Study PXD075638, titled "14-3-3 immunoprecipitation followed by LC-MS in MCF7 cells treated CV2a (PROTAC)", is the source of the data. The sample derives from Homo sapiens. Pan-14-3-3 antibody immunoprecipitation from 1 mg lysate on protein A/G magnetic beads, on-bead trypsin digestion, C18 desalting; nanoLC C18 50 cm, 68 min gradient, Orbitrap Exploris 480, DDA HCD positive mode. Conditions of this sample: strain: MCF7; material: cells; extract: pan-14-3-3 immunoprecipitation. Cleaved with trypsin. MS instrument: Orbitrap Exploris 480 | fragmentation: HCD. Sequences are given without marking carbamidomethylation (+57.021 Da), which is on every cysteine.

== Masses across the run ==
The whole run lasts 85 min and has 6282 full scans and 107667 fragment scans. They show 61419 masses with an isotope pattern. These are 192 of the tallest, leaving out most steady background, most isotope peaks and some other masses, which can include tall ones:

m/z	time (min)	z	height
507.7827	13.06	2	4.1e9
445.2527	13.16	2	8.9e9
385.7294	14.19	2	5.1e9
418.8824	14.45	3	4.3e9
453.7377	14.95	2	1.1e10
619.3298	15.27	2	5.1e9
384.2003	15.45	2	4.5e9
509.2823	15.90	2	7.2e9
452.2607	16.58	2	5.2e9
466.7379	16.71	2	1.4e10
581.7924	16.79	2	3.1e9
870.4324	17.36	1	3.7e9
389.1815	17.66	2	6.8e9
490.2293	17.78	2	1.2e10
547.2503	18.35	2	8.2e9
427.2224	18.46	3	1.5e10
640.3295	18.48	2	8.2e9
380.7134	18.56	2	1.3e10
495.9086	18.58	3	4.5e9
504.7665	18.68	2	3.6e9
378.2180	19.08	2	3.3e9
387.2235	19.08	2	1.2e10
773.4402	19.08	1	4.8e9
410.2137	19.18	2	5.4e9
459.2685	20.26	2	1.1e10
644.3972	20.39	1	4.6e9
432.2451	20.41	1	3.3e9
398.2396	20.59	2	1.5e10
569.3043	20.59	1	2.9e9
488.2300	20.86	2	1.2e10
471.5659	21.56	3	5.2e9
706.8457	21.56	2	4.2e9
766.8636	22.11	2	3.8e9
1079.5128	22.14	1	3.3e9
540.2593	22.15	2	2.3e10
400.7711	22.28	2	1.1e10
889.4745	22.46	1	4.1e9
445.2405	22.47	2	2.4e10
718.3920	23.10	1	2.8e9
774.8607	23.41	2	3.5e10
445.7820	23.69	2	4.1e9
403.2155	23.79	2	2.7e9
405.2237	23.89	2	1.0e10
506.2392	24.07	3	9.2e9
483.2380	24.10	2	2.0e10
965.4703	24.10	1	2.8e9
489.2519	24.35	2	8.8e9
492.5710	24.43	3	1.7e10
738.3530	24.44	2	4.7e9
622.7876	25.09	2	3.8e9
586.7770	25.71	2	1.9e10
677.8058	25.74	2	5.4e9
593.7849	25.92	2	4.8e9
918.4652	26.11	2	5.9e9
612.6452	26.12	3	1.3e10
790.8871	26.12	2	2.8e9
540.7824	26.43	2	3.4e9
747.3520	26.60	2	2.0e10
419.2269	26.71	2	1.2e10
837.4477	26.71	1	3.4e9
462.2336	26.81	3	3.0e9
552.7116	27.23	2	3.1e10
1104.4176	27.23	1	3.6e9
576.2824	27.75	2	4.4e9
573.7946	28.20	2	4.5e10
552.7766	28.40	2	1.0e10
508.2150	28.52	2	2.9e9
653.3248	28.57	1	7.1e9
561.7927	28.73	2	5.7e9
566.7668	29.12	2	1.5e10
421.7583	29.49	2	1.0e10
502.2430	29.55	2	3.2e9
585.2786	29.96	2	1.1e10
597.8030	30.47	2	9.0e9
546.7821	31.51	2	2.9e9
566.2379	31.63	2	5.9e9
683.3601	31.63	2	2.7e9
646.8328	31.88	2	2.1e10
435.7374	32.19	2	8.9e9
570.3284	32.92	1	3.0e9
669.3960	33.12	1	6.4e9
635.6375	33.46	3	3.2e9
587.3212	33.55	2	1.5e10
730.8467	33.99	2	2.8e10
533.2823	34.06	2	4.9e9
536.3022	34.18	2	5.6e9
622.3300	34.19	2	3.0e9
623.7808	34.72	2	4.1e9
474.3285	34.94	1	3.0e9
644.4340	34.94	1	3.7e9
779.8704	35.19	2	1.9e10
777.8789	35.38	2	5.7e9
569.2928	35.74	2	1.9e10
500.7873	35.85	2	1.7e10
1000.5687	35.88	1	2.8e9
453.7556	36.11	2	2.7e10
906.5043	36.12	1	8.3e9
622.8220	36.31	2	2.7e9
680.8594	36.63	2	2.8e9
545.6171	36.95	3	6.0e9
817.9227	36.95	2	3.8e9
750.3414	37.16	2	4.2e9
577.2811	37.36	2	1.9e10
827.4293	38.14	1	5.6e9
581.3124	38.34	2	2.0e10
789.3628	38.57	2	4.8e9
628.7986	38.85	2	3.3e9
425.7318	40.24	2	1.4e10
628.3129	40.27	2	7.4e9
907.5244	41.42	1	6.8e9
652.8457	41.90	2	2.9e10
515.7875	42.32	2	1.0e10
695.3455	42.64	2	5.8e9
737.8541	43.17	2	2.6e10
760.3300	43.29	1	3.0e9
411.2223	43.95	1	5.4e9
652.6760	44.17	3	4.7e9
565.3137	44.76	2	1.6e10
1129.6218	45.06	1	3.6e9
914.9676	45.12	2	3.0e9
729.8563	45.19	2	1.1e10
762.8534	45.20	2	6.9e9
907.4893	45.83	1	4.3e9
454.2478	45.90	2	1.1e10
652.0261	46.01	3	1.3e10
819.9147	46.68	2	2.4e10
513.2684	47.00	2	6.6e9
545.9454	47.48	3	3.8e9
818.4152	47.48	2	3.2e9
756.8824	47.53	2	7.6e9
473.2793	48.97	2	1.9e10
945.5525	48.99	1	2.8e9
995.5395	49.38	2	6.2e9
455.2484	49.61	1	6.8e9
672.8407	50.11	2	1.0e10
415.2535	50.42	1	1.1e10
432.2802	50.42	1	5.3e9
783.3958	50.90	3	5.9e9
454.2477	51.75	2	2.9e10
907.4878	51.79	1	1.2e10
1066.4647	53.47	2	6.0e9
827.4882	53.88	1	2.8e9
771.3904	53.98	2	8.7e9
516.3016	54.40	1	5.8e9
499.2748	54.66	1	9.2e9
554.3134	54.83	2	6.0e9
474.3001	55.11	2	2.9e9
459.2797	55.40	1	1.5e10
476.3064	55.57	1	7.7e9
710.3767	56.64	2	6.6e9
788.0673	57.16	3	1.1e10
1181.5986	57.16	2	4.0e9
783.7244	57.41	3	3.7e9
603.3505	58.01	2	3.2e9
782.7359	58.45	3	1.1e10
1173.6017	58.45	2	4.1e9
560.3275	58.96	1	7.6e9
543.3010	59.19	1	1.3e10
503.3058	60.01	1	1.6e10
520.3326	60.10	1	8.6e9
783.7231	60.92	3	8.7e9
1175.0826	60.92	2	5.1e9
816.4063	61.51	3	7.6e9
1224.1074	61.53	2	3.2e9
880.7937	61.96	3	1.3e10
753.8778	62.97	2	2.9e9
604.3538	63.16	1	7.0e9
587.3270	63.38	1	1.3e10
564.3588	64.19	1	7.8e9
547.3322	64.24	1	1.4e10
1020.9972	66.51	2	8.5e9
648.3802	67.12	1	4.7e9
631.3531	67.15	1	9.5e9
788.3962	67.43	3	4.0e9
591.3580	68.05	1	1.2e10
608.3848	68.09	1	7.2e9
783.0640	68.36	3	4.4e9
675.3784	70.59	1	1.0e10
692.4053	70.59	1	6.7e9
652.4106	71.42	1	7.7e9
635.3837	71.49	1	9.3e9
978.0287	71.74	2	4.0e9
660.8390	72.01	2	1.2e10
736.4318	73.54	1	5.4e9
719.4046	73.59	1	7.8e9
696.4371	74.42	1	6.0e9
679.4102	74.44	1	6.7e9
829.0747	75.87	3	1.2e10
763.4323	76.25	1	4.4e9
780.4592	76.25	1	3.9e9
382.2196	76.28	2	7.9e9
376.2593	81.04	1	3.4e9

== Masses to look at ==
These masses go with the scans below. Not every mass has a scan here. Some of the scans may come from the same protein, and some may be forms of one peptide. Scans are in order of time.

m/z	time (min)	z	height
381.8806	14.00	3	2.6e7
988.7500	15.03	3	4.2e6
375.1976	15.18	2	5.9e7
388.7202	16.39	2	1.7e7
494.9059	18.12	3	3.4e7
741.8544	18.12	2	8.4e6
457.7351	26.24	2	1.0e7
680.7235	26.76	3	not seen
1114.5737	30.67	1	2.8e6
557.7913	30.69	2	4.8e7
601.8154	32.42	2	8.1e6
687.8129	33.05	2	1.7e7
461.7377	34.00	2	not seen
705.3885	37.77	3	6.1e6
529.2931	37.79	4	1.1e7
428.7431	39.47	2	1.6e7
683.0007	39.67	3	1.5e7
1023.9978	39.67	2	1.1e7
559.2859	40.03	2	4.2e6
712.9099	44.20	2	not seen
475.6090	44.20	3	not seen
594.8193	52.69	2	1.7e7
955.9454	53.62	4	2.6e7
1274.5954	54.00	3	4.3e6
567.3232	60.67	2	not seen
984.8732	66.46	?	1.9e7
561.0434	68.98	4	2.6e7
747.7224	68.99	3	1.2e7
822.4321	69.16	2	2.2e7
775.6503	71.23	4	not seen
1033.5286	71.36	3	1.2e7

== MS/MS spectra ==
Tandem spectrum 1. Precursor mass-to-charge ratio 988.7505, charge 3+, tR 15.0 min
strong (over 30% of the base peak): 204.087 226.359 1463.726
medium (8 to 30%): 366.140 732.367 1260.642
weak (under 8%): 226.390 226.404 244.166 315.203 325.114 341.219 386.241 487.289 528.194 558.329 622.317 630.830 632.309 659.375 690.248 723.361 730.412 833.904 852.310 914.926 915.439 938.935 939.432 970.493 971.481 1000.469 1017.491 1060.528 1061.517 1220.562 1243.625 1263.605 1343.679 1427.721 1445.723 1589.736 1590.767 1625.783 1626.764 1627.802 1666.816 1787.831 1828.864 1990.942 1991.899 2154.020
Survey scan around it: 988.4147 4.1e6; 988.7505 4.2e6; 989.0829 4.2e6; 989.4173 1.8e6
Interpretation: SISEN(HexNAc2Hex8)ATATAAPK as its M+1 isotope
Conf.: probable, 90%
Source protein: SUN domain-containing ossification factor (SUCO, Q9UBS9)
Fragment ions: 244.166 -> y2, 315.203 -> y3, 386.241 -> y4, 487.289 -> y5, 558.329 -> y6, 659.375 -> y7, 730.412 -> y8, 1060.528 -> y11, 1017.491 -> b11, 1000.469 -> b11-17, 204.087 -> ox HexNAc, 366.140 -> ox HexHexNAc, 528.194 -> ox Hex2HexNAc, 630.830 -> Y0^2+, 732.367 -> Y1^2+, 833.904 -> Y2^2+, 914.926 -> Y3^2+, 1260.642 -> Y0, 1463.726 -> Y1, 1666.816 -> Y2, 1828.864 -> Y3

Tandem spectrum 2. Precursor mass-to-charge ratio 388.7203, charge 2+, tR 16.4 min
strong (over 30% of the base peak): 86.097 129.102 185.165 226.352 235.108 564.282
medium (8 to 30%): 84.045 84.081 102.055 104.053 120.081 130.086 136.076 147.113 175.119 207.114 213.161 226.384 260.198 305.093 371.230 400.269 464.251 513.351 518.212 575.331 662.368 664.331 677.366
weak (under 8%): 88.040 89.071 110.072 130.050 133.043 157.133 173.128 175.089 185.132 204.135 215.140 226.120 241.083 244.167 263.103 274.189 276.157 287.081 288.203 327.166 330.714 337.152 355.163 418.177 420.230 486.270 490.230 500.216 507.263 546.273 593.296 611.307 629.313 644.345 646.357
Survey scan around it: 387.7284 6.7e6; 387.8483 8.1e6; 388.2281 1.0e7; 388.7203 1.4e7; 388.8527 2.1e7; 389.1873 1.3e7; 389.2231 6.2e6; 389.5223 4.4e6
Interpretation: VIGSCIK
Conf.: secure, 99%
Source protein: Actin-related protein 3 (ACTR3, P61158) (or a close relative)
Fragment ions: 147.113 -> y1, 260.198 -> y2, 420.230 -> y3, 507.263 -> y4, 564.282 -> y5, 677.366 -> y6, 213.161 -> b2, 129.102 -> y1-18, 130.086 -> y1-17, 490.230 -> y4-17, 546.273 -> y5-18, 185.165 -> a2, 287.081 -> internal-GSC-18, 305.093 -> internal-GSC, 418.177 -> internal-IGSC, 84.081 -> imm. K-17, 86.097 -> imm. L/I, 133.043 -> imm. C(cam)

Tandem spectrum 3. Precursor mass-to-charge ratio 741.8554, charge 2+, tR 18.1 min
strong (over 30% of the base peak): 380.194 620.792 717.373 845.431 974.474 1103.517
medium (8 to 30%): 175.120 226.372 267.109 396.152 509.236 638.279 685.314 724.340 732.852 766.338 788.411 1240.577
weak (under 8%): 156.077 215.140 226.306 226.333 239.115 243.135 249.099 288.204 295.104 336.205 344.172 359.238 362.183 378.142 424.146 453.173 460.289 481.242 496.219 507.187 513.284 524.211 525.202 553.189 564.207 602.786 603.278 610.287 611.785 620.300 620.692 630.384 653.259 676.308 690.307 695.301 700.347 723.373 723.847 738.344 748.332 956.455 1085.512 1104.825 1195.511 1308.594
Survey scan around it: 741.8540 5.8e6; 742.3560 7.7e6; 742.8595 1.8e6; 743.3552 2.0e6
Interpretation: LEHEEGAPCTAIR
Conf.: secure, 99%
Source protein: Cyclin-dependent kinase 17 (CDK17, Q00537) (or a close relative)
Fragment ions: 175.120 -> y1, 288.204 -> y2, 359.238 -> y3, 460.289 -> y4, 717.373 -> y6, 788.411 -> y7, 845.431 -> y8, 974.474 -> y9, 1103.517 -> y10, 1240.577 -> y11, 620.792 -> y11^2+, 685.314 -> y12^2+, 243.135 -> b2, 380.194 -> b3, 509.236 -> b4, 638.279 -> b5, 695.301 -> b6, 766.338 -> b7, 1195.511 -> b11, 1308.594 -> b12, 700.347 -> y6-17, 1085.512 -> y10-18, 611.785 -> y11-18^2+, 676.308 -> y12-18^2+, 362.183 -> b3-18, 748.332 -> b7-18, 215.140 -> a2, 481.242 -> a4, 610.287 -> a5, 738.344 -> a7, 732.852 -> p-18^2+, 239.115 -> internal-EH-28, 249.099 -> internal-EH-18, 267.109 -> internal-EH, 378.142 -> internal-EHE-18, 396.152 -> internal-EHE, 453.173 -> internal-HEEG

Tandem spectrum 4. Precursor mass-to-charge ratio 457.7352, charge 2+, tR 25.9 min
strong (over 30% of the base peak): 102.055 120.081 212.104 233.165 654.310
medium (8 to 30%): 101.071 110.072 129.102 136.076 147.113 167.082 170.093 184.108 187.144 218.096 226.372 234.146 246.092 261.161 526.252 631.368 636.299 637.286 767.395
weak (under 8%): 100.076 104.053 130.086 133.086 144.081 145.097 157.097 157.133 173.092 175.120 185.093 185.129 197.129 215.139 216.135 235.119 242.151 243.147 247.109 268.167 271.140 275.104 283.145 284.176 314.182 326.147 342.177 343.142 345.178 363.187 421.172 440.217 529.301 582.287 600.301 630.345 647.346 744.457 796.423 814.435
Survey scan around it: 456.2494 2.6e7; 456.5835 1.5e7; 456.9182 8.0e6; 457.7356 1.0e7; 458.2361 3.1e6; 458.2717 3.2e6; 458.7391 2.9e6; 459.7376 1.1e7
Interpretation: FLQYESK
Conf.: secure, 99%
Source protein: Cyclin-dependent kinase 17 (CDK17, Q00537)
Fragment ions: 147.113 -> y1, 234.146 -> y2, 363.187 -> y3, 526.252 -> y4, 654.310 -> y5, 767.395 -> y6, 261.161 -> b2, 129.102 -> y1-18, 130.086 -> y1-17, 216.135 -> y2-18, 345.178 -> y3-18, 636.299 -> y5-18, 637.286 -> y5-17, 243.147 -> b2-18, 233.165 -> a2, 242.151 -> internal-LQ, 421.172 -> internal-QYE, 101.071 -> imm. Q, 102.055 -> imm. E, 120.081 -> imm. F, 136.076 -> imm. Y

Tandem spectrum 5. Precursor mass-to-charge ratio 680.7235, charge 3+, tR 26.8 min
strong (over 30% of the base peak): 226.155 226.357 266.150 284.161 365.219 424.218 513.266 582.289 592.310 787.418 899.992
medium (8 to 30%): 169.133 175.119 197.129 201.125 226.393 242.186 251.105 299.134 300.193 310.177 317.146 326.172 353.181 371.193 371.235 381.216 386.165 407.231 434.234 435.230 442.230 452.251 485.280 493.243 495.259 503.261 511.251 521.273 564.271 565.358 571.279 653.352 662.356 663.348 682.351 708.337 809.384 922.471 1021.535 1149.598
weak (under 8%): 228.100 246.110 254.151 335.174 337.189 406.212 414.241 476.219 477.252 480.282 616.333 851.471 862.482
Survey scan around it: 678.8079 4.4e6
Interpretation: LKPKPIDVQVITHHMQR
Conf.: secure, 99%
Source protein: Actin-related protein 3 (ACTR3, P61158)
Fragment ions: 175.119 -> y1, 571.279 -> y4, 708.337 -> y5, 809.384 -> y6, 922.471 -> y7, 1021.535 -> y8, 1149.598 -> y9, 682.351 -> y11^2+, 787.418 -> y13^2+, 851.471 -> y14^2+, 899.992 -> y15^2+, 242.186 -> b2, 326.172 -> internal-PID, 442.230 -> internal-DVQV

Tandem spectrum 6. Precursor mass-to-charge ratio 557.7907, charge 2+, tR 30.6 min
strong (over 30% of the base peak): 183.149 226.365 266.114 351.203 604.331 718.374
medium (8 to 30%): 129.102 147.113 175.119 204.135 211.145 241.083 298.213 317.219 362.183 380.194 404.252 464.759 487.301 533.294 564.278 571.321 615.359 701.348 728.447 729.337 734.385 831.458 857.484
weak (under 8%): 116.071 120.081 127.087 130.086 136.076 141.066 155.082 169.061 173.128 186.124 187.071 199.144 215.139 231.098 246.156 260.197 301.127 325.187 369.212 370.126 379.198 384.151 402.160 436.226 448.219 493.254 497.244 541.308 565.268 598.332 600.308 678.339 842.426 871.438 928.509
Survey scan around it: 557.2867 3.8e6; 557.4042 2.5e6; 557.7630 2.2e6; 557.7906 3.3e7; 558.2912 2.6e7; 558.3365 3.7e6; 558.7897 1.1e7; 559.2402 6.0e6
Interpretation: EGPINAESLGK
Conf.: secure, 99%
Source protein: SUN domain-containing ossification factor (SUCO, Q9UBS9)
Fragment ions: 147.113 -> y1, 204.135 -> y2, 317.219 -> y3, 404.252 -> y4, 533.294 -> y5, 604.331 -> y6, 718.374 -> y7, 831.458 -> y8, 928.509 -> y9, 464.759 -> y9^2+, 187.071 -> b2, 129.102 -> y1-18, 130.086 -> y1-17, 186.124 -> y2-18, 701.348 -> y7-17, 169.061 -> b2-18, 266.114 -> b3-18, 379.198 -> b4-18, 564.278 -> b6-18, 565.268 -> b6-17, 127.087 -> internal-GP-28, 155.082 -> internal-GP, 183.149 -> internal-PI-28, 211.145 -> internal-PI, 325.187 -> internal-PIN, 402.160 -> internal-NAES
Probable second peptide in the scan: EEELQGALAR, 2+, precursor 558.29. Ions: 175.119 -> y1, 246.156 -> y2, 487.301 -> y5, 615.359 -> y6, 728.447 -> y7, 857.484 -> y8

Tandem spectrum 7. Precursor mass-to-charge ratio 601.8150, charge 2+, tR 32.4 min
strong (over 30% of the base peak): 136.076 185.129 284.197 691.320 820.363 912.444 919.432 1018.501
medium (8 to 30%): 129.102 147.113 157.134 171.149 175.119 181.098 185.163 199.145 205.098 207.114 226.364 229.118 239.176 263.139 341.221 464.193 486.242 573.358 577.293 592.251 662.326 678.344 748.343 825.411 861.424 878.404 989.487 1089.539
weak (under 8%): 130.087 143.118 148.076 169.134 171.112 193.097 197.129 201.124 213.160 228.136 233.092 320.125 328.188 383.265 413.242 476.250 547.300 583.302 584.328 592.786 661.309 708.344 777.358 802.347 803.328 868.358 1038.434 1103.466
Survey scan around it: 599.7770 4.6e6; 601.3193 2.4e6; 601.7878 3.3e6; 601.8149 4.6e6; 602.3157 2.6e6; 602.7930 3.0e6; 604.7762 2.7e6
Interpretation: LAVVEVQCER
Conf.: secure, 99%
Source protein: Probable E3 ubiquitin-protein ligase HECTD4 (HECTD4, Q9Y4D8)
Fragment ions: 175.119 -> y1, 464.193 -> y3, 592.251 -> y4, 691.320 -> y5, 820.363 -> y6, 919.432 -> y7, 1018.501 -> y8, 1089.539 -> y9, 185.129 -> b2, 284.197 -> b3, 383.265 -> b4, 802.347 -> y6-18, 157.134 -> a2, 143.118 -> internal-AV-28, 171.112 -> internal-AV, 171.149 -> internal-VV-28, 199.145 -> internal-VV, 201.124 -> internal-VE-28, 228.136 -> internal-VQ, 229.118 -> internal-VE, 328.188 -> internal-VVE

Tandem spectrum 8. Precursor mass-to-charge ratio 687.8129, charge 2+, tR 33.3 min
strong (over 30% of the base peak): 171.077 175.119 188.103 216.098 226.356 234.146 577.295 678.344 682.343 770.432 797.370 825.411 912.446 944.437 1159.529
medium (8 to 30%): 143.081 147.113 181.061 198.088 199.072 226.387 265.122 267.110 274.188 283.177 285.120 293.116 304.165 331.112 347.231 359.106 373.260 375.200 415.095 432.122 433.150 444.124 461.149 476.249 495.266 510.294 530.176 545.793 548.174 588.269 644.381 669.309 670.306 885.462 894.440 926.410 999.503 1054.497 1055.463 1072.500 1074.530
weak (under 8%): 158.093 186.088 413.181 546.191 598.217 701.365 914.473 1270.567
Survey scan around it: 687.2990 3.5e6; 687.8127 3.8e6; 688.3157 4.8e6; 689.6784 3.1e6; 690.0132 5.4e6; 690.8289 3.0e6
Interpretation: NTSQFDGDYISK
Conf.: secure, 99%
Source protein: SUN domain-containing ossification factor (SUCO, Q9UBS9)
Fragment ions: 147.113 -> y1, 234.146 -> y2, 347.231 -> y3, 510.294 -> y4, 682.343 -> y6, 797.370 -> y7, 944.437 -> y8, 1072.500 -> y9, 1159.529 -> y10, 216.098 -> b2, 1054.497 -> y9-18, 1055.463 -> y9-17, 198.088 -> b2-18, 199.072 -> b2-17, 285.120 -> b3-18, 413.181 -> b4-18, 188.103 -> a2
Probable second peptide in the scan: GTSQNDPNWVVR, 2+, precursor 686.83. Ions: 175.119 -> y1, 274.188 -> y2, 373.260 -> y3, 770.432 -> y6, 885.462 -> y7, 999.503 -> y8

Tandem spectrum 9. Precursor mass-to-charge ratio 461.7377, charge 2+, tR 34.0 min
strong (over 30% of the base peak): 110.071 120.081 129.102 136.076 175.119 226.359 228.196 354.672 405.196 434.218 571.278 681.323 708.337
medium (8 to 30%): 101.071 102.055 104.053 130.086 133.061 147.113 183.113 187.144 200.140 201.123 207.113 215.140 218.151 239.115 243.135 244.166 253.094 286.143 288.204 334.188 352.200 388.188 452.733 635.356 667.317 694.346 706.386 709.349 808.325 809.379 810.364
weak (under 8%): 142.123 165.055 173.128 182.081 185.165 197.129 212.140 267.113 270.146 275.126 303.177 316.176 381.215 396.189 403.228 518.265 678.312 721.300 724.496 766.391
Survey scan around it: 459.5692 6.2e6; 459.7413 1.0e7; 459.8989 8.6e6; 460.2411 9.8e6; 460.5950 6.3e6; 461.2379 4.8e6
Against scan 5, the neutral mass is about 1117.69 Da lighter. Recurring here: that scan's y1, y4, y5 and y6.
Interpretation: ITHHMQR
Conf.: secure, 99%
Source protein: Actin-related protein 3 (ACTR3, P61158)
Fragment ions: 175.119 -> y1, 303.177 -> y2, 434.218 -> y3, 571.278 -> y4, 286.143 -> y4^2+, 708.337 -> y5, 354.672 -> y5^2+, 809.379 -> y6, 405.196 -> y6^2+, 215.140 -> b2, 352.200 -> b3, 396.189 -> y6-18^2+, 197.129 -> b2-18, 334.188 -> b3-18, 187.144 -> a2, 452.733 -> p-18^2+, 239.115 -> internal-TH, 275.126 -> internal-HH, 101.071 -> imm. Q, 104.053 -> imm. M, 110.071 -> imm. H

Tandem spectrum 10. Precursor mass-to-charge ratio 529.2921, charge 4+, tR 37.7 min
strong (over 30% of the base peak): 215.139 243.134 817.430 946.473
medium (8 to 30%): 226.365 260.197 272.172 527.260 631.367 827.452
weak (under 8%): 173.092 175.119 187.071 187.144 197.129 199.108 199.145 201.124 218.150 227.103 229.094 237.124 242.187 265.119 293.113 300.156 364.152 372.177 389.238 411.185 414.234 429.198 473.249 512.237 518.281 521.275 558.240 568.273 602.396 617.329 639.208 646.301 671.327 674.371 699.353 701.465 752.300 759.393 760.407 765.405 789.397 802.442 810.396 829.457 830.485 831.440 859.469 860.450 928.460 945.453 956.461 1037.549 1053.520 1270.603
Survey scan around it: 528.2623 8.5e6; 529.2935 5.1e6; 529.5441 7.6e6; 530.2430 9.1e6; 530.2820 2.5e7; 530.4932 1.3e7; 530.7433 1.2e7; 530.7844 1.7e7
Interpretation: IETIKPEEPLHPIANGDIK
Conf.: probable, 90%
Source protein: SUN domain-containing ossification factor (SUCO, Q9UBS9)
Fragment ions: 260.197 -> y2, 617.329 -> y6, 827.452 -> y8, 414.234 -> y8^2+, 765.405 -> y14^2+, 829.457 -> y15^2+, 243.134 -> b2, 1037.549 -> b9, 242.187 -> y2-18, 300.156 -> y6-18^2+, 215.139 -> a2, 568.273 -> internal-PIANGD

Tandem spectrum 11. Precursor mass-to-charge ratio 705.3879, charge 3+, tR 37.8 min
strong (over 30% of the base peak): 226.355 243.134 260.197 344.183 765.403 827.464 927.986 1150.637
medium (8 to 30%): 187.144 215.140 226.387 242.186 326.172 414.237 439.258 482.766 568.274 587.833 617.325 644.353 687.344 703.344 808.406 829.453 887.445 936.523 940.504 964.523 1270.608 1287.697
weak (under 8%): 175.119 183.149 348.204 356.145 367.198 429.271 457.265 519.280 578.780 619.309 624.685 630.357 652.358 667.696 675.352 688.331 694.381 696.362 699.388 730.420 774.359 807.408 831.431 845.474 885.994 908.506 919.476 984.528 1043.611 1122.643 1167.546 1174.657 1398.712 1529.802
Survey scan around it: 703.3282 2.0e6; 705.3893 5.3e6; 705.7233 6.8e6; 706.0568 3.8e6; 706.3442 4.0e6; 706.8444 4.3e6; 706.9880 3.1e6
The same neutral mass as scan 10, at another charge and at about the same time. Shared peaks include scan 10's b2, y2, y6, y8, y8^2+, y14^2+ and y15^2+.
Interpretation: IETIKPEEPLHPIANGDIK
Conf.: secure, 99%
Source protein: SUN domain-containing ossification factor (SUCO, Q9UBS9)
Fragment ions: 260.197 -> y2, 617.325 -> y6, 827.464 -> y8, 414.237 -> y8^2+, 964.523 -> y9, 482.766 -> y9^2+, 1174.657 -> y11, 587.833 -> y11^2+, 652.358 -> y12^2+, 1529.802 -> y14, 765.403 -> y14^2+, 829.453 -> y15^2+, 885.994 -> y16^2+, 936.523 -> y17^2+, 624.685 -> y17^3+, 667.696 -> y18^3+, 243.134 -> b2, 344.183 -> b3, 457.265 -> b4, 940.504 -> b8, 519.280 -> b9^2+, 1150.637 -> b10, 1287.697 -> b11, 644.353 -> b11^2+, 927.986 -> b17^2+, 984.528 -> b18^2+, 242.186 -> y2-18, 326.172 -> b3-18, 439.258 -> b4-18, 919.476 -> b17-17^2+, 215.140 -> a2, 429.271 -> a4, 1122.643 -> a10, 699.388 -> p-18^3+, 348.204 -> internal-PLH, 356.145 -> internal-PEE, 568.274 -> internal-PIANGD, 703.344 -> internal-PEEPLH

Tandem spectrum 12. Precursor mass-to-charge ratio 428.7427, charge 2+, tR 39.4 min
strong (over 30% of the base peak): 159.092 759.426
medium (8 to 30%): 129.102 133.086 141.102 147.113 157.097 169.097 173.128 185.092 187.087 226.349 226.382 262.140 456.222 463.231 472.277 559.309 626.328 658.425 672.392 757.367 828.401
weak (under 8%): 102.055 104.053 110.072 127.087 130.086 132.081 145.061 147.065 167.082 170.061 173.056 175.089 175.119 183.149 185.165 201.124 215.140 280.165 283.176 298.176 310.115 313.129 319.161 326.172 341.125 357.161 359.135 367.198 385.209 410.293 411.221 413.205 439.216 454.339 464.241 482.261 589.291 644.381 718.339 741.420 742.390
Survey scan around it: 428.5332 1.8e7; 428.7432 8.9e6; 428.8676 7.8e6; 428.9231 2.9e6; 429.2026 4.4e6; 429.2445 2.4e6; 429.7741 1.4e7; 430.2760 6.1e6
Interpretation: PLSSLPDK
Conf.: favoured, 70%
Fragment ions: 147.113 -> y1, 262.140 -> y2, 472.277 -> y4, 559.309 -> y5, 759.426 -> y7, 298.176 -> b3, 385.209 -> b4, 129.102 -> y1-18, 130.086 -> y1-17, 741.420 -> y7-18, 280.165 -> b3-18, 367.198 -> b4-18, 183.149 -> a2, 326.172 -> internal-LPD, 413.205 -> internal-SLPD
Probable second peptide in the scan: DGWPAMGIHGDK, 3+, precursor 428.53. Ions: 173.056 -> b2, 319.161 -> y3, 359.135 -> b3, 456.222 -> y4, 626.328 -> y6, 757.367 -> y7, 828.401 -> y8

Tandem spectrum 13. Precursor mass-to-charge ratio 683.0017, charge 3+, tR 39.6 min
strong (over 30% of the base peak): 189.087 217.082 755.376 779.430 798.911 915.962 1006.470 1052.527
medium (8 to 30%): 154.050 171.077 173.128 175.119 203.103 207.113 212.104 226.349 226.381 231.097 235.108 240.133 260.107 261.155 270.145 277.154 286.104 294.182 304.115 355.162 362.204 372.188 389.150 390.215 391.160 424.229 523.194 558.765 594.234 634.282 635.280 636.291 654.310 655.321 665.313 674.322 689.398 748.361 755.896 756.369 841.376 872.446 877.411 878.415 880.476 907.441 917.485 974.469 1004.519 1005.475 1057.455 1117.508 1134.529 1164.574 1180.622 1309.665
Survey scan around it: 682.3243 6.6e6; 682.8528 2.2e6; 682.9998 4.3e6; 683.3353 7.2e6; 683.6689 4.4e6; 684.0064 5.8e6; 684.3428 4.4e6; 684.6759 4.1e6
Interpretation: SESFSSIEKPSITYETNK
Conf.: secure, 99%
Source protein: SUN domain-containing ossification factor (SUCO, Q9UBS9)
Fragment ions: 261.155 -> y2, 362.204 -> y3, 654.310 -> y5, 1052.527 -> y9, 1180.622 -> y10, 1309.665 -> y11, 798.911 -> y14^2+, 872.446 -> y15^2+, 915.962 -> y16^2+, 217.082 -> b2, 304.115 -> b3, 907.441 -> y16-17^2+, 286.104 -> b3-18, 189.087 -> a2, 203.103 -> internal-ET-28, 207.113 -> internal-SF-28, 231.097 -> internal-ET, 235.108 -> internal-SF

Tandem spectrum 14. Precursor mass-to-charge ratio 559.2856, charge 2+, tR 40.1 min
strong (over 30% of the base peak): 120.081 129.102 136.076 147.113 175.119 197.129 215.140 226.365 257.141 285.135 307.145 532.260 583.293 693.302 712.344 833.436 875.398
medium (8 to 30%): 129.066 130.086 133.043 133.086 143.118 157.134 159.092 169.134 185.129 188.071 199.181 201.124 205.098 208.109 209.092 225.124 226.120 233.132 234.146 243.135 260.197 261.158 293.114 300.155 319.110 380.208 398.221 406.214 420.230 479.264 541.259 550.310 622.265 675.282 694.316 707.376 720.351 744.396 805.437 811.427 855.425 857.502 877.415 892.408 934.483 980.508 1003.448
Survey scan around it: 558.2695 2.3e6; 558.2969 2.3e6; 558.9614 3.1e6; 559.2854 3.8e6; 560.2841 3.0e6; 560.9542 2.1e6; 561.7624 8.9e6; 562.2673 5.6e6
Interpretation: HFLWQVCK
Conf.: secure, 99%
Source protein: Probable E3 ubiquitin-protein ligase HECTD4 (HECTD4, Q9Y4D8)
Fragment ions: 147.113 -> y1, 307.145 -> y2, 406.214 -> y3, 720.351 -> y5, 833.436 -> y6, 980.508 -> y7, 285.135 -> b2, 398.221 -> b3, 811.427 -> b6, 129.102 -> y1-18, 130.086 -> y1-17, 380.208 -> b3-18, 257.141 -> a2, 120.081 -> imm. F, 133.043 -> imm. C(cam), 159.092 -> imm. W

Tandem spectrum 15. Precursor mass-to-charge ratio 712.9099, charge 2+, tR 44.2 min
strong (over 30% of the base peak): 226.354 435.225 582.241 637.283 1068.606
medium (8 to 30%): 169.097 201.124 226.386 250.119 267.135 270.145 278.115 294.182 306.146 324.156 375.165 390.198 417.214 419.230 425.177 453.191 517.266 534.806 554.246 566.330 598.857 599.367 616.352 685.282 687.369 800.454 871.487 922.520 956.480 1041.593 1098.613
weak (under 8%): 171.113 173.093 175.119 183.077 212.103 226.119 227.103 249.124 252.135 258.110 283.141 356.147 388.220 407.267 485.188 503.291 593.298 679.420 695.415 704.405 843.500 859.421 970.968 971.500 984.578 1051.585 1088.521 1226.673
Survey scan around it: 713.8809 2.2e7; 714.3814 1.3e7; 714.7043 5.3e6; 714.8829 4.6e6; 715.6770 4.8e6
Interpretation: DLKPQNLLINEK
Conf.: probable, 90%
Source protein: Cyclin-dependent kinase 17 (CDK17, Q00537)
Fragment ions: 390.198 -> y3, 503.291 -> y4, 843.500 -> y7, 1068.606 -> y9, 534.806 -> y9^2+, 598.857 -> y10^2+, 922.520 -> b8, 1051.585 -> y9-17, 566.330 -> b10-18^2+, 201.124 -> a2, 704.405 -> p-17^2+
Probable second peptide in the scan: EAGAGGLAIAVEGPSK, 2+, precursor 713.88. Ions: 258.110 -> b3, 388.220 -> y4, 517.266 -> y5, 687.369 -> y7, 800.454 -> y8, 871.487 -> y9, 984.578 -> y10, 1041.593 -> y11, 1098.613 -> y12, 1226.673 -> y14

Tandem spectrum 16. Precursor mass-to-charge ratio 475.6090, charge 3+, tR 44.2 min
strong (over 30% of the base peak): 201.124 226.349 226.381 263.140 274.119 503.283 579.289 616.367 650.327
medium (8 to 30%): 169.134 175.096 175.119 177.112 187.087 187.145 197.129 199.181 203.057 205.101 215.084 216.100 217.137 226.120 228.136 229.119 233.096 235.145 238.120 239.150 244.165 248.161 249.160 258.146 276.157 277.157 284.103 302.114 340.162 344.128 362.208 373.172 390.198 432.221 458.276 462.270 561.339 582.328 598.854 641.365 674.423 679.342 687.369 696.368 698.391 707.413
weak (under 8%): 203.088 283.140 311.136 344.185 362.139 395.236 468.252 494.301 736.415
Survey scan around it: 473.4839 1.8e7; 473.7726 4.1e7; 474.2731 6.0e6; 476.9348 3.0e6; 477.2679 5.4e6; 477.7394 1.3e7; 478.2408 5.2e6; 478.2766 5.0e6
The same neutral mass as scan 15, at another charge and at about the same time. Shared peaks include scan 15's y3, y4 and y10^2+.
Interpretation: DLKPQNLLINEK
Conf.: secure, 99%
Source protein: Cyclin-dependent kinase 17 (CDK17, Q00537)
Fragment ions: 276.157 -> y2, 390.198 -> y3, 503.283 -> y4, 616.367 -> y5, 598.854 -> y10^2+, 229.119 -> b2, 582.328 -> b5, 696.368 -> b6, 258.146 -> y2-18, 373.172 -> y3-17, 187.087 -> y3-17^2+, 679.342 -> b6-17, 201.124 -> a2, 340.162 -> internal-PQN

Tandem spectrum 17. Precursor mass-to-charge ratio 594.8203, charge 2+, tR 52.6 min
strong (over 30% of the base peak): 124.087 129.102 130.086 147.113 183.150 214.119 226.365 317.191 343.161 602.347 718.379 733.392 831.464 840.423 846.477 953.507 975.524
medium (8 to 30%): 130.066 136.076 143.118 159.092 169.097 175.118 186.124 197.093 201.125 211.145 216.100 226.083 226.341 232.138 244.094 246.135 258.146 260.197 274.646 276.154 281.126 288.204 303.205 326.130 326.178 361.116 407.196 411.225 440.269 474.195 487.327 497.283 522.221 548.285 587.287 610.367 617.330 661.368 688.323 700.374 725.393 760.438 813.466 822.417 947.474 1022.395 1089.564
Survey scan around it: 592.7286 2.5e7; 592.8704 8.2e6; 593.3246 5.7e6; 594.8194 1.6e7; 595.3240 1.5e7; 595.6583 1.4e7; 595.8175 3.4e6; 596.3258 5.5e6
Interpretation: VNELMDNIIK
Conf.: secure, 99%
Source protein: SUN domain-containing ossification factor (SUCO, Q9UBS9)
Fragment ions: 147.113 -> y1, 260.197 -> y2, 487.327 -> y4, 602.347 -> y5, 733.392 -> y6, 846.477 -> y7, 975.524 -> y8, 1089.564 -> y9, 214.119 -> b2, 343.161 -> b3, 587.287 -> b5, 129.102 -> y1-18, 130.086 -> y1-17, 197.093 -> b2-17, 186.124 -> a2, 361.116 -> internal-MDN
Probable second peptide in the scan: KPIDYTILDDIGHGVK, 3+, precursor 595.32. Ions: 303.205 -> y3, 497.283 -> y5, 610.367 -> y6, 617.330 -> b5, 718.379 -> b6, 725.393 -> y7, 831.464 -> b7, 840.423 -> y8, 953.507 -> y9

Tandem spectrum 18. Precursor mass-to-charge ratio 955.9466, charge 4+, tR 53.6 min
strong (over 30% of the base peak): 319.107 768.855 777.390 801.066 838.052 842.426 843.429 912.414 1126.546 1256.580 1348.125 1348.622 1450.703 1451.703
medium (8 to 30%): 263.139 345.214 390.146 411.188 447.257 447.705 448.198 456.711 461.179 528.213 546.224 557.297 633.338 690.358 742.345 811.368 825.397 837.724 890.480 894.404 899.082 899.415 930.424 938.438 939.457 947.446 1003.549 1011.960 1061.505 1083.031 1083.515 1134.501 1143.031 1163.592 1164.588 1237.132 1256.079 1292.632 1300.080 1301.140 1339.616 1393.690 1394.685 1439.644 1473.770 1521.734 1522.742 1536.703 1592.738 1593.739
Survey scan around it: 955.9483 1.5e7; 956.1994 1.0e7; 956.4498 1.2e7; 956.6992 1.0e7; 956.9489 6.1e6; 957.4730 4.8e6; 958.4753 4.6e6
Interpretation: MPESTPVSTPVPSPEYVTTEVHTHDMEPSTPDTPK
Conf.: probable, 90%
Source protein: SUN domain-containing ossification factor (SUCO, Q9UBS9)
Fragment ions: 345.214 -> y3, 557.297 -> y5, 842.426 -> y8, 1011.960 -> y18^2+, 1061.505 -> y19^2+, 1143.031 -> y20^2+, 1256.079 -> y22^2+, 837.724 -> y22^3+, 1348.125 -> y24^2+, 899.082 -> y24^3+, 546.224 -> b5, 742.345 -> b7, 930.424 -> b9, 1126.546 -> b11, 1536.703 -> b15, 825.397 -> y8-17, 1134.501 -> y20-17^2+, 1339.616 -> y24-17^2+, 528.213 -> b5-18, 811.368 -> b8-18, 912.414 -> b9-18, 1292.632 -> b13-18, 411.188 -> internal-PSPE, 838.052 -> y22^3+ isotope, 899.415 -> y24^3+ isotope, 1256.580 -> y22^2+ isotope, 1348.622 -> y24^2+ isotope

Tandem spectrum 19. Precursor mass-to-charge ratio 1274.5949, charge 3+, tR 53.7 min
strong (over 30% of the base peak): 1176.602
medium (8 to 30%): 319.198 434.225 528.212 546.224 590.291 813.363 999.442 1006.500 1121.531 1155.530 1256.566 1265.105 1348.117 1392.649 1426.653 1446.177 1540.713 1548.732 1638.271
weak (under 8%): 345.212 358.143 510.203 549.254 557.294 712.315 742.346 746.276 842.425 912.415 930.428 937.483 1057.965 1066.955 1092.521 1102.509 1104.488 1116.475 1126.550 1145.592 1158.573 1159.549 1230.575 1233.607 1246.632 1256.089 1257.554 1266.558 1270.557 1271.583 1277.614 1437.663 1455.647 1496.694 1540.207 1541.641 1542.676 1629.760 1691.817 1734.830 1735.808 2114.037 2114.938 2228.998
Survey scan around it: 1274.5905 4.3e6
Interpretation: MPESTPVSTPVPSPEYVTTEVHTHDMEPSTPDTPK as its M+1 isotope
Conf.: probable, 90%
Source protein: SUN domain-containing ossification factor (SUCO, Q9UBS9)
Fragment ions: 345.212 -> y3, 557.294 -> y5, 842.425 -> y8, 1102.509 -> y10, 1455.647 -> y13, 1256.089 -> y22^2+, 1348.117 -> y24^2+, 1446.177 -> y26^2+, 1496.694 -> y27^2+, 1540.207 -> y28^2+, 1638.271 -> y30^2+, 1230.575 -> y34^3+, 358.143 -> b3, 546.224 -> b5, 742.346 -> b7, 930.428 -> b9, 1126.550 -> b11, 1437.663 -> y26-17^2+, 1629.760 -> y30-17^2+, 528.212 -> b5-18, 912.415 -> b9-18, 1540.713 -> y28^2+ isotope

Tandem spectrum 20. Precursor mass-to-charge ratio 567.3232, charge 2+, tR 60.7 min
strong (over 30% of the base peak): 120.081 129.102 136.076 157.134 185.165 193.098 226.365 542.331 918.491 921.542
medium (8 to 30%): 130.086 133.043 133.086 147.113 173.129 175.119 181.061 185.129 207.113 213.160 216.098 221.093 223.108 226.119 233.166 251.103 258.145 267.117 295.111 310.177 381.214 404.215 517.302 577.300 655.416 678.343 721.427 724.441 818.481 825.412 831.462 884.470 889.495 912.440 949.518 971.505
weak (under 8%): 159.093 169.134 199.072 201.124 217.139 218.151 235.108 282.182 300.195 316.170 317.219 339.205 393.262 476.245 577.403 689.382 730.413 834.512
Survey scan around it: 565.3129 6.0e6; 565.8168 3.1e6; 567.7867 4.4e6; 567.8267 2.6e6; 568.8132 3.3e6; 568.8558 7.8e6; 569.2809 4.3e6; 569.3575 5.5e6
Interpretation: ALMYIPQLGK
Conf.: secure, 99%
Source protein: Probable E3 ubiquitin-protein ligase HECTD4 (HECTD4, Q9Y4D8)
Fragment ions: 147.113 -> y1, 317.219 -> y3, 542.331 -> y5, 655.416 -> y6, 818.481 -> y7, 949.518 -> y8, 185.129 -> b2, 316.170 -> b3, 129.102 -> y1-18, 130.086 -> y1-17, 300.195 -> y3-17, 157.134 -> a2, 339.205 -> internal-IPQ, 136.076 -> imm. Y

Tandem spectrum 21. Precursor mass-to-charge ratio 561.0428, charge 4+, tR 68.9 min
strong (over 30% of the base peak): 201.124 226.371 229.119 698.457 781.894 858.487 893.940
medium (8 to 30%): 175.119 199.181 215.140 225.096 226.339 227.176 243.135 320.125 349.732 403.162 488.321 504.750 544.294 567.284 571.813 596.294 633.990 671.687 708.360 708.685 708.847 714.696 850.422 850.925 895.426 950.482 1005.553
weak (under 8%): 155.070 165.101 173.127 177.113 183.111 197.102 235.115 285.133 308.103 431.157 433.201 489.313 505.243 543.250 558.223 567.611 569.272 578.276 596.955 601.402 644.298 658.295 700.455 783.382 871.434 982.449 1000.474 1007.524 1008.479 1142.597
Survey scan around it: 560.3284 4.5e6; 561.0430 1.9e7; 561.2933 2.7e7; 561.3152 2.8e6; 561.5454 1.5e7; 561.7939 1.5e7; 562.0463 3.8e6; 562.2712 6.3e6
Interpretation: VELLSHFGSEHFCPLSLIR
Conf.: secure, 99%
Source protein: SUN domain-containing ossification factor (SUCO, Q9UBS9)
Fragment ions: 175.119 -> y1, 488.321 -> y4, 601.402 -> y5, 698.457 -> y6, 349.732 -> y6^2+, 858.487 -> y7, 1005.553 -> y8, 571.813 -> y9^2+, 708.360 -> y12^2+, 781.894 -> y13^2+, 850.422 -> y14^2+, 567.284 -> y14^3+, 893.940 -> y15^2+, 596.294 -> y15^3+, 950.482 -> y16^2+, 633.990 -> y16^3+, 671.687 -> y17^3+, 714.696 -> y18^3+, 229.119 -> b2, 201.124 -> a2, 197.102 -> internal-SH-28, 199.181 -> internal-LL-28, 215.140 -> internal-EL-28, 225.096 -> internal-SH, 227.176 -> internal-LL, 243.135 -> internal-EL, 285.133 -> internal-HF, 850.925 -> y14^2+ isotope

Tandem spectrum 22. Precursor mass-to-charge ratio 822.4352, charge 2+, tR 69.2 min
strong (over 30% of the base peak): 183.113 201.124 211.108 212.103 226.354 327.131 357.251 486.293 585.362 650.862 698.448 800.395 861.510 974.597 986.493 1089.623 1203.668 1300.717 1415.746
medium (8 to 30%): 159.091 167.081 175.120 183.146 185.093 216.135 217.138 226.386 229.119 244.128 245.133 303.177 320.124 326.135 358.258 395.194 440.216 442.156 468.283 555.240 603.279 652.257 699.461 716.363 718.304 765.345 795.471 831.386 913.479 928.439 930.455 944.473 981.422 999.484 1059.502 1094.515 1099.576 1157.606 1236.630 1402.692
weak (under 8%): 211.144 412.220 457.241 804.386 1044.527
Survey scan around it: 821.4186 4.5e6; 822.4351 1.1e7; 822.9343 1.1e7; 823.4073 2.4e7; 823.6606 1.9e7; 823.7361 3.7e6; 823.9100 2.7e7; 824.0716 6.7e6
Interpretation: EVDPNDLYIVEPLK
Conf.: probable, 90%
Source protein: SUN domain-containing ossification factor (SUCO, Q9UBS9)
Fragment ions: 357.251 -> y3, 486.293 -> y4, 585.362 -> y5, 698.448 -> y6, 861.510 -> y7, 974.597 -> y8, 1089.623 -> y9, 1203.668 -> y10, 1300.717 -> y11, 650.862 -> y11^2+, 1415.746 -> y12, 229.119 -> b2, 555.240 -> b5, 1059.502 -> b9, 468.283 -> y4-18, 211.108 -> b2-18, 326.135 -> b3-18, 652.257 -> b6-18, 765.345 -> b7-18, 201.124 -> a2, 211.144 -> internal-PL, 212.103 -> internal-PN, 327.131 -> internal-DPN, 440.216 -> internal-PNDL, 442.156 -> internal-DPND, 603.279 -> internal-PNDLY, 716.363 -> internal-PNDLYI

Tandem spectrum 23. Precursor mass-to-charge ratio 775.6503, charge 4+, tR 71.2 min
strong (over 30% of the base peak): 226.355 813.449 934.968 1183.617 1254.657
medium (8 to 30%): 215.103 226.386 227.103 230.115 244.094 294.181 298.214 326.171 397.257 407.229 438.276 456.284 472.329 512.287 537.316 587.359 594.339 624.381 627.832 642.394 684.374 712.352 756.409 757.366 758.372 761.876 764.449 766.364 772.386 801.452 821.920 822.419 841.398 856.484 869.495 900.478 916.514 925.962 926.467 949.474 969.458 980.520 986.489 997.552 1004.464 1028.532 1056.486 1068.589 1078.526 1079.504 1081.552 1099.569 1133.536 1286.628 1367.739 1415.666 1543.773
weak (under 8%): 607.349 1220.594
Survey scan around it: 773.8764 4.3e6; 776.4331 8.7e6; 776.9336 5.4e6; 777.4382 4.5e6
Interpretation: QTLISVVDSSSLPEVKEEEQSPEDALLR as its M+1 isotope
Conf.: secure, 99%
Source protein: SUN domain-containing ossification factor (SUCO, Q9UBS9)
Fragment ions: 472.329 -> y4, 587.359 -> y5, 294.181 -> y5^2+, 813.449 -> y7, 407.229 -> y7^2+, 900.478 -> y8, 1028.532 -> y9, 1286.628 -> y11, 1415.666 -> y12, 1543.773 -> y13, 772.386 -> y13^2+, 821.920 -> y14^2+, 934.968 -> y16^2+, 1078.526 -> y19^2+, 230.115 -> b2, 456.284 -> b4, 642.394 -> b6, 856.484 -> b8, 925.962 -> y16-18^2+, 1220.594 -> y22-17^2+, 326.171 -> b3-17, 438.276 -> b4-18, 624.381 -> b6-18, 1099.569 -> b11-18, 215.103 -> internal-VD, 227.103 -> internal-PE, 298.214 -> internal-ALL, 712.352 -> internal-PEVKEE, 822.419 -> y14^2+ isotope, 926.467 -> y16-18^2+ isotope

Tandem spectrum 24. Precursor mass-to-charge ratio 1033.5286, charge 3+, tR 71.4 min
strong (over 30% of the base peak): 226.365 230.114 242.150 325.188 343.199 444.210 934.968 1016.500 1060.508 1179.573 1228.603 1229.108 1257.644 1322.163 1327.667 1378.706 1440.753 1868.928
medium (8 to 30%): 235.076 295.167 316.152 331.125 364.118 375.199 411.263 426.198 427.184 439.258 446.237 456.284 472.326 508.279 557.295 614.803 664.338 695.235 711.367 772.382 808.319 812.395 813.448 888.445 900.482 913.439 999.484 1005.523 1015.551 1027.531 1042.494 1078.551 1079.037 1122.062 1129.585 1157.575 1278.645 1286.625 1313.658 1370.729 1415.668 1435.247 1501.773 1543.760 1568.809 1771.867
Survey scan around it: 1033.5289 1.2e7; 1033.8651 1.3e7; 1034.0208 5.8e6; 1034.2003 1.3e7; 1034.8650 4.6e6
Interpretation: QTLISVVDSSSLPEVKEEEQSPEDALLR
Conf.: secure, 99%
Source protein: SUN domain-containing ossification factor (SUCO, Q9UBS9)
Fragment ions: 472.326 -> y4, 813.448 -> y7, 900.482 -> y8, 1157.575 -> y10, 1286.625 -> y11, 1415.668 -> y12, 1543.760 -> y13, 772.382 -> y13^2+, 1771.867 -> y15, 1868.928 -> y16, 934.968 -> y16^2+, 1078.551 -> y19^2+, 1122.062 -> y20^2+, 1179.573 -> y21^2+, 1229.108 -> y22^2+, 1278.645 -> y23^2+, 1322.163 -> y24^2+, 1378.706 -> y25^2+, 1435.247 -> y26^2+, 230.114 -> b2, 343.199 -> b3, 456.284 -> b4, 325.188 -> b3-18, 439.258 -> b4-17, 1027.531 -> p-18^3+

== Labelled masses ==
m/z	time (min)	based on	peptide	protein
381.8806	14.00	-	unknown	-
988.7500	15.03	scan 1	SISEN(HexNAc2Hex8)ATATAAPK as its M+1 isotope	SUCO
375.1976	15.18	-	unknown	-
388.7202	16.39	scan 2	VIGSCIK	ACTR3 (or a close relative)
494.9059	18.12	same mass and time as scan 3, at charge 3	LEHEEGAPCTAIR	CDK17 (or a close relative)
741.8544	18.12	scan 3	LEHEEGAPCTAIR	CDK17 (or a close relative)
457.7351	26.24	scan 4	FLQYESK	CDK17
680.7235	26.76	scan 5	LKPKPIDVQVITHHMQR	ACTR3
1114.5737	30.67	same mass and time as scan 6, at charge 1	EGPINAESLGK	SUCO
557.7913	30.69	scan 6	EGPINAESLGK	SUCO
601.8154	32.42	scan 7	LAVVEVQCER	HECTD4
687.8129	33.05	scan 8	NTSQFDGDYISK	SUCO
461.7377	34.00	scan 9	ITHHMQR	ACTR3
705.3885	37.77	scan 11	IETIKPEEPLHPIANGDIK	SUCO
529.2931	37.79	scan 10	IETIKPEEPLHPIANGDIK	SUCO
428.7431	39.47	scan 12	PLSSLPDK (uncertain)	-
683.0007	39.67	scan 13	SESFSSIEKPSITYETNK	SUCO
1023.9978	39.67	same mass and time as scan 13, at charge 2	SESFSSIEKPSITYETNK	SUCO
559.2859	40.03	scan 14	HFLWQVCK	HECTD4
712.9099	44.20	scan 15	DLKPQNLLINEK	CDK17
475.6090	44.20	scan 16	DLKPQNLLINEK	CDK17
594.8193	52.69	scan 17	VNELMDNIIK	SUCO
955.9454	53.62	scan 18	MPESTPVSTPVPSPEYVTTEVHTHDMEPSTPDTPK	SUCO
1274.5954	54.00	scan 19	MPESTPVSTPVPSPEYVTTEVHTHDMEPSTPDTPK as its M+1 isotope	SUCO
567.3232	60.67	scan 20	ALMYIPQLGK	HECTD4
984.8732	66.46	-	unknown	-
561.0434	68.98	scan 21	VELLSHFGSEHFCPLSLIR	SUCO
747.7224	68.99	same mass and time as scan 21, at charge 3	VELLSHFGSEHFCPLSLIR	SUCO
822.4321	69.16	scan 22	EVDPNDLYIVEPLK	SUCO
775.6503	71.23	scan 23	QTLISVVDSSSLPEVKEEEQSPEDALLR as its M+1 isotope	SUCO
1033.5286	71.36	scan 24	QTLISVVDSSSLPEVKEEEQSPEDALLR	SUCO

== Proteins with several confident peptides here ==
- Scans 1, 6, 8, 10, 11, 13, 17, 18, 19, 21, 22, 23 and 24: 10 peptides of SUN domain-containing ossification factor (SUCO, Q9UBS9). These scans cover residues 63-73, 429-447, 526-573, 781-808, 851-878, 1035-1046, 1088-1101 and 1118-1136 of its 1254 residues.
- Scans 2, 5 and 9: 3 peptides of Actin-related protein 3 (ACTR3, P61158). These scans cover residues 185-191 and 358-374 of its 418 residues. 1 of the peptides could also come from a close relative.
- Scans 3, 4, 15 and 16: 3 peptides of Cyclin-dependent kinase 17 (CDK17, Q00537). These scans cover residues 225-237, 313-324 and 453-459 of its 523 residues. 1 of the peptides could also come from a close relative.
- Scans 7, 14 and 20: 3 peptides of Probable E3 ubiquitin-protein ligase HECTD4 (HECTD4, Q9Y4D8). These scans cover residues 1695-1704, 1905-1914 and 3653-3660 of its 3996 residues.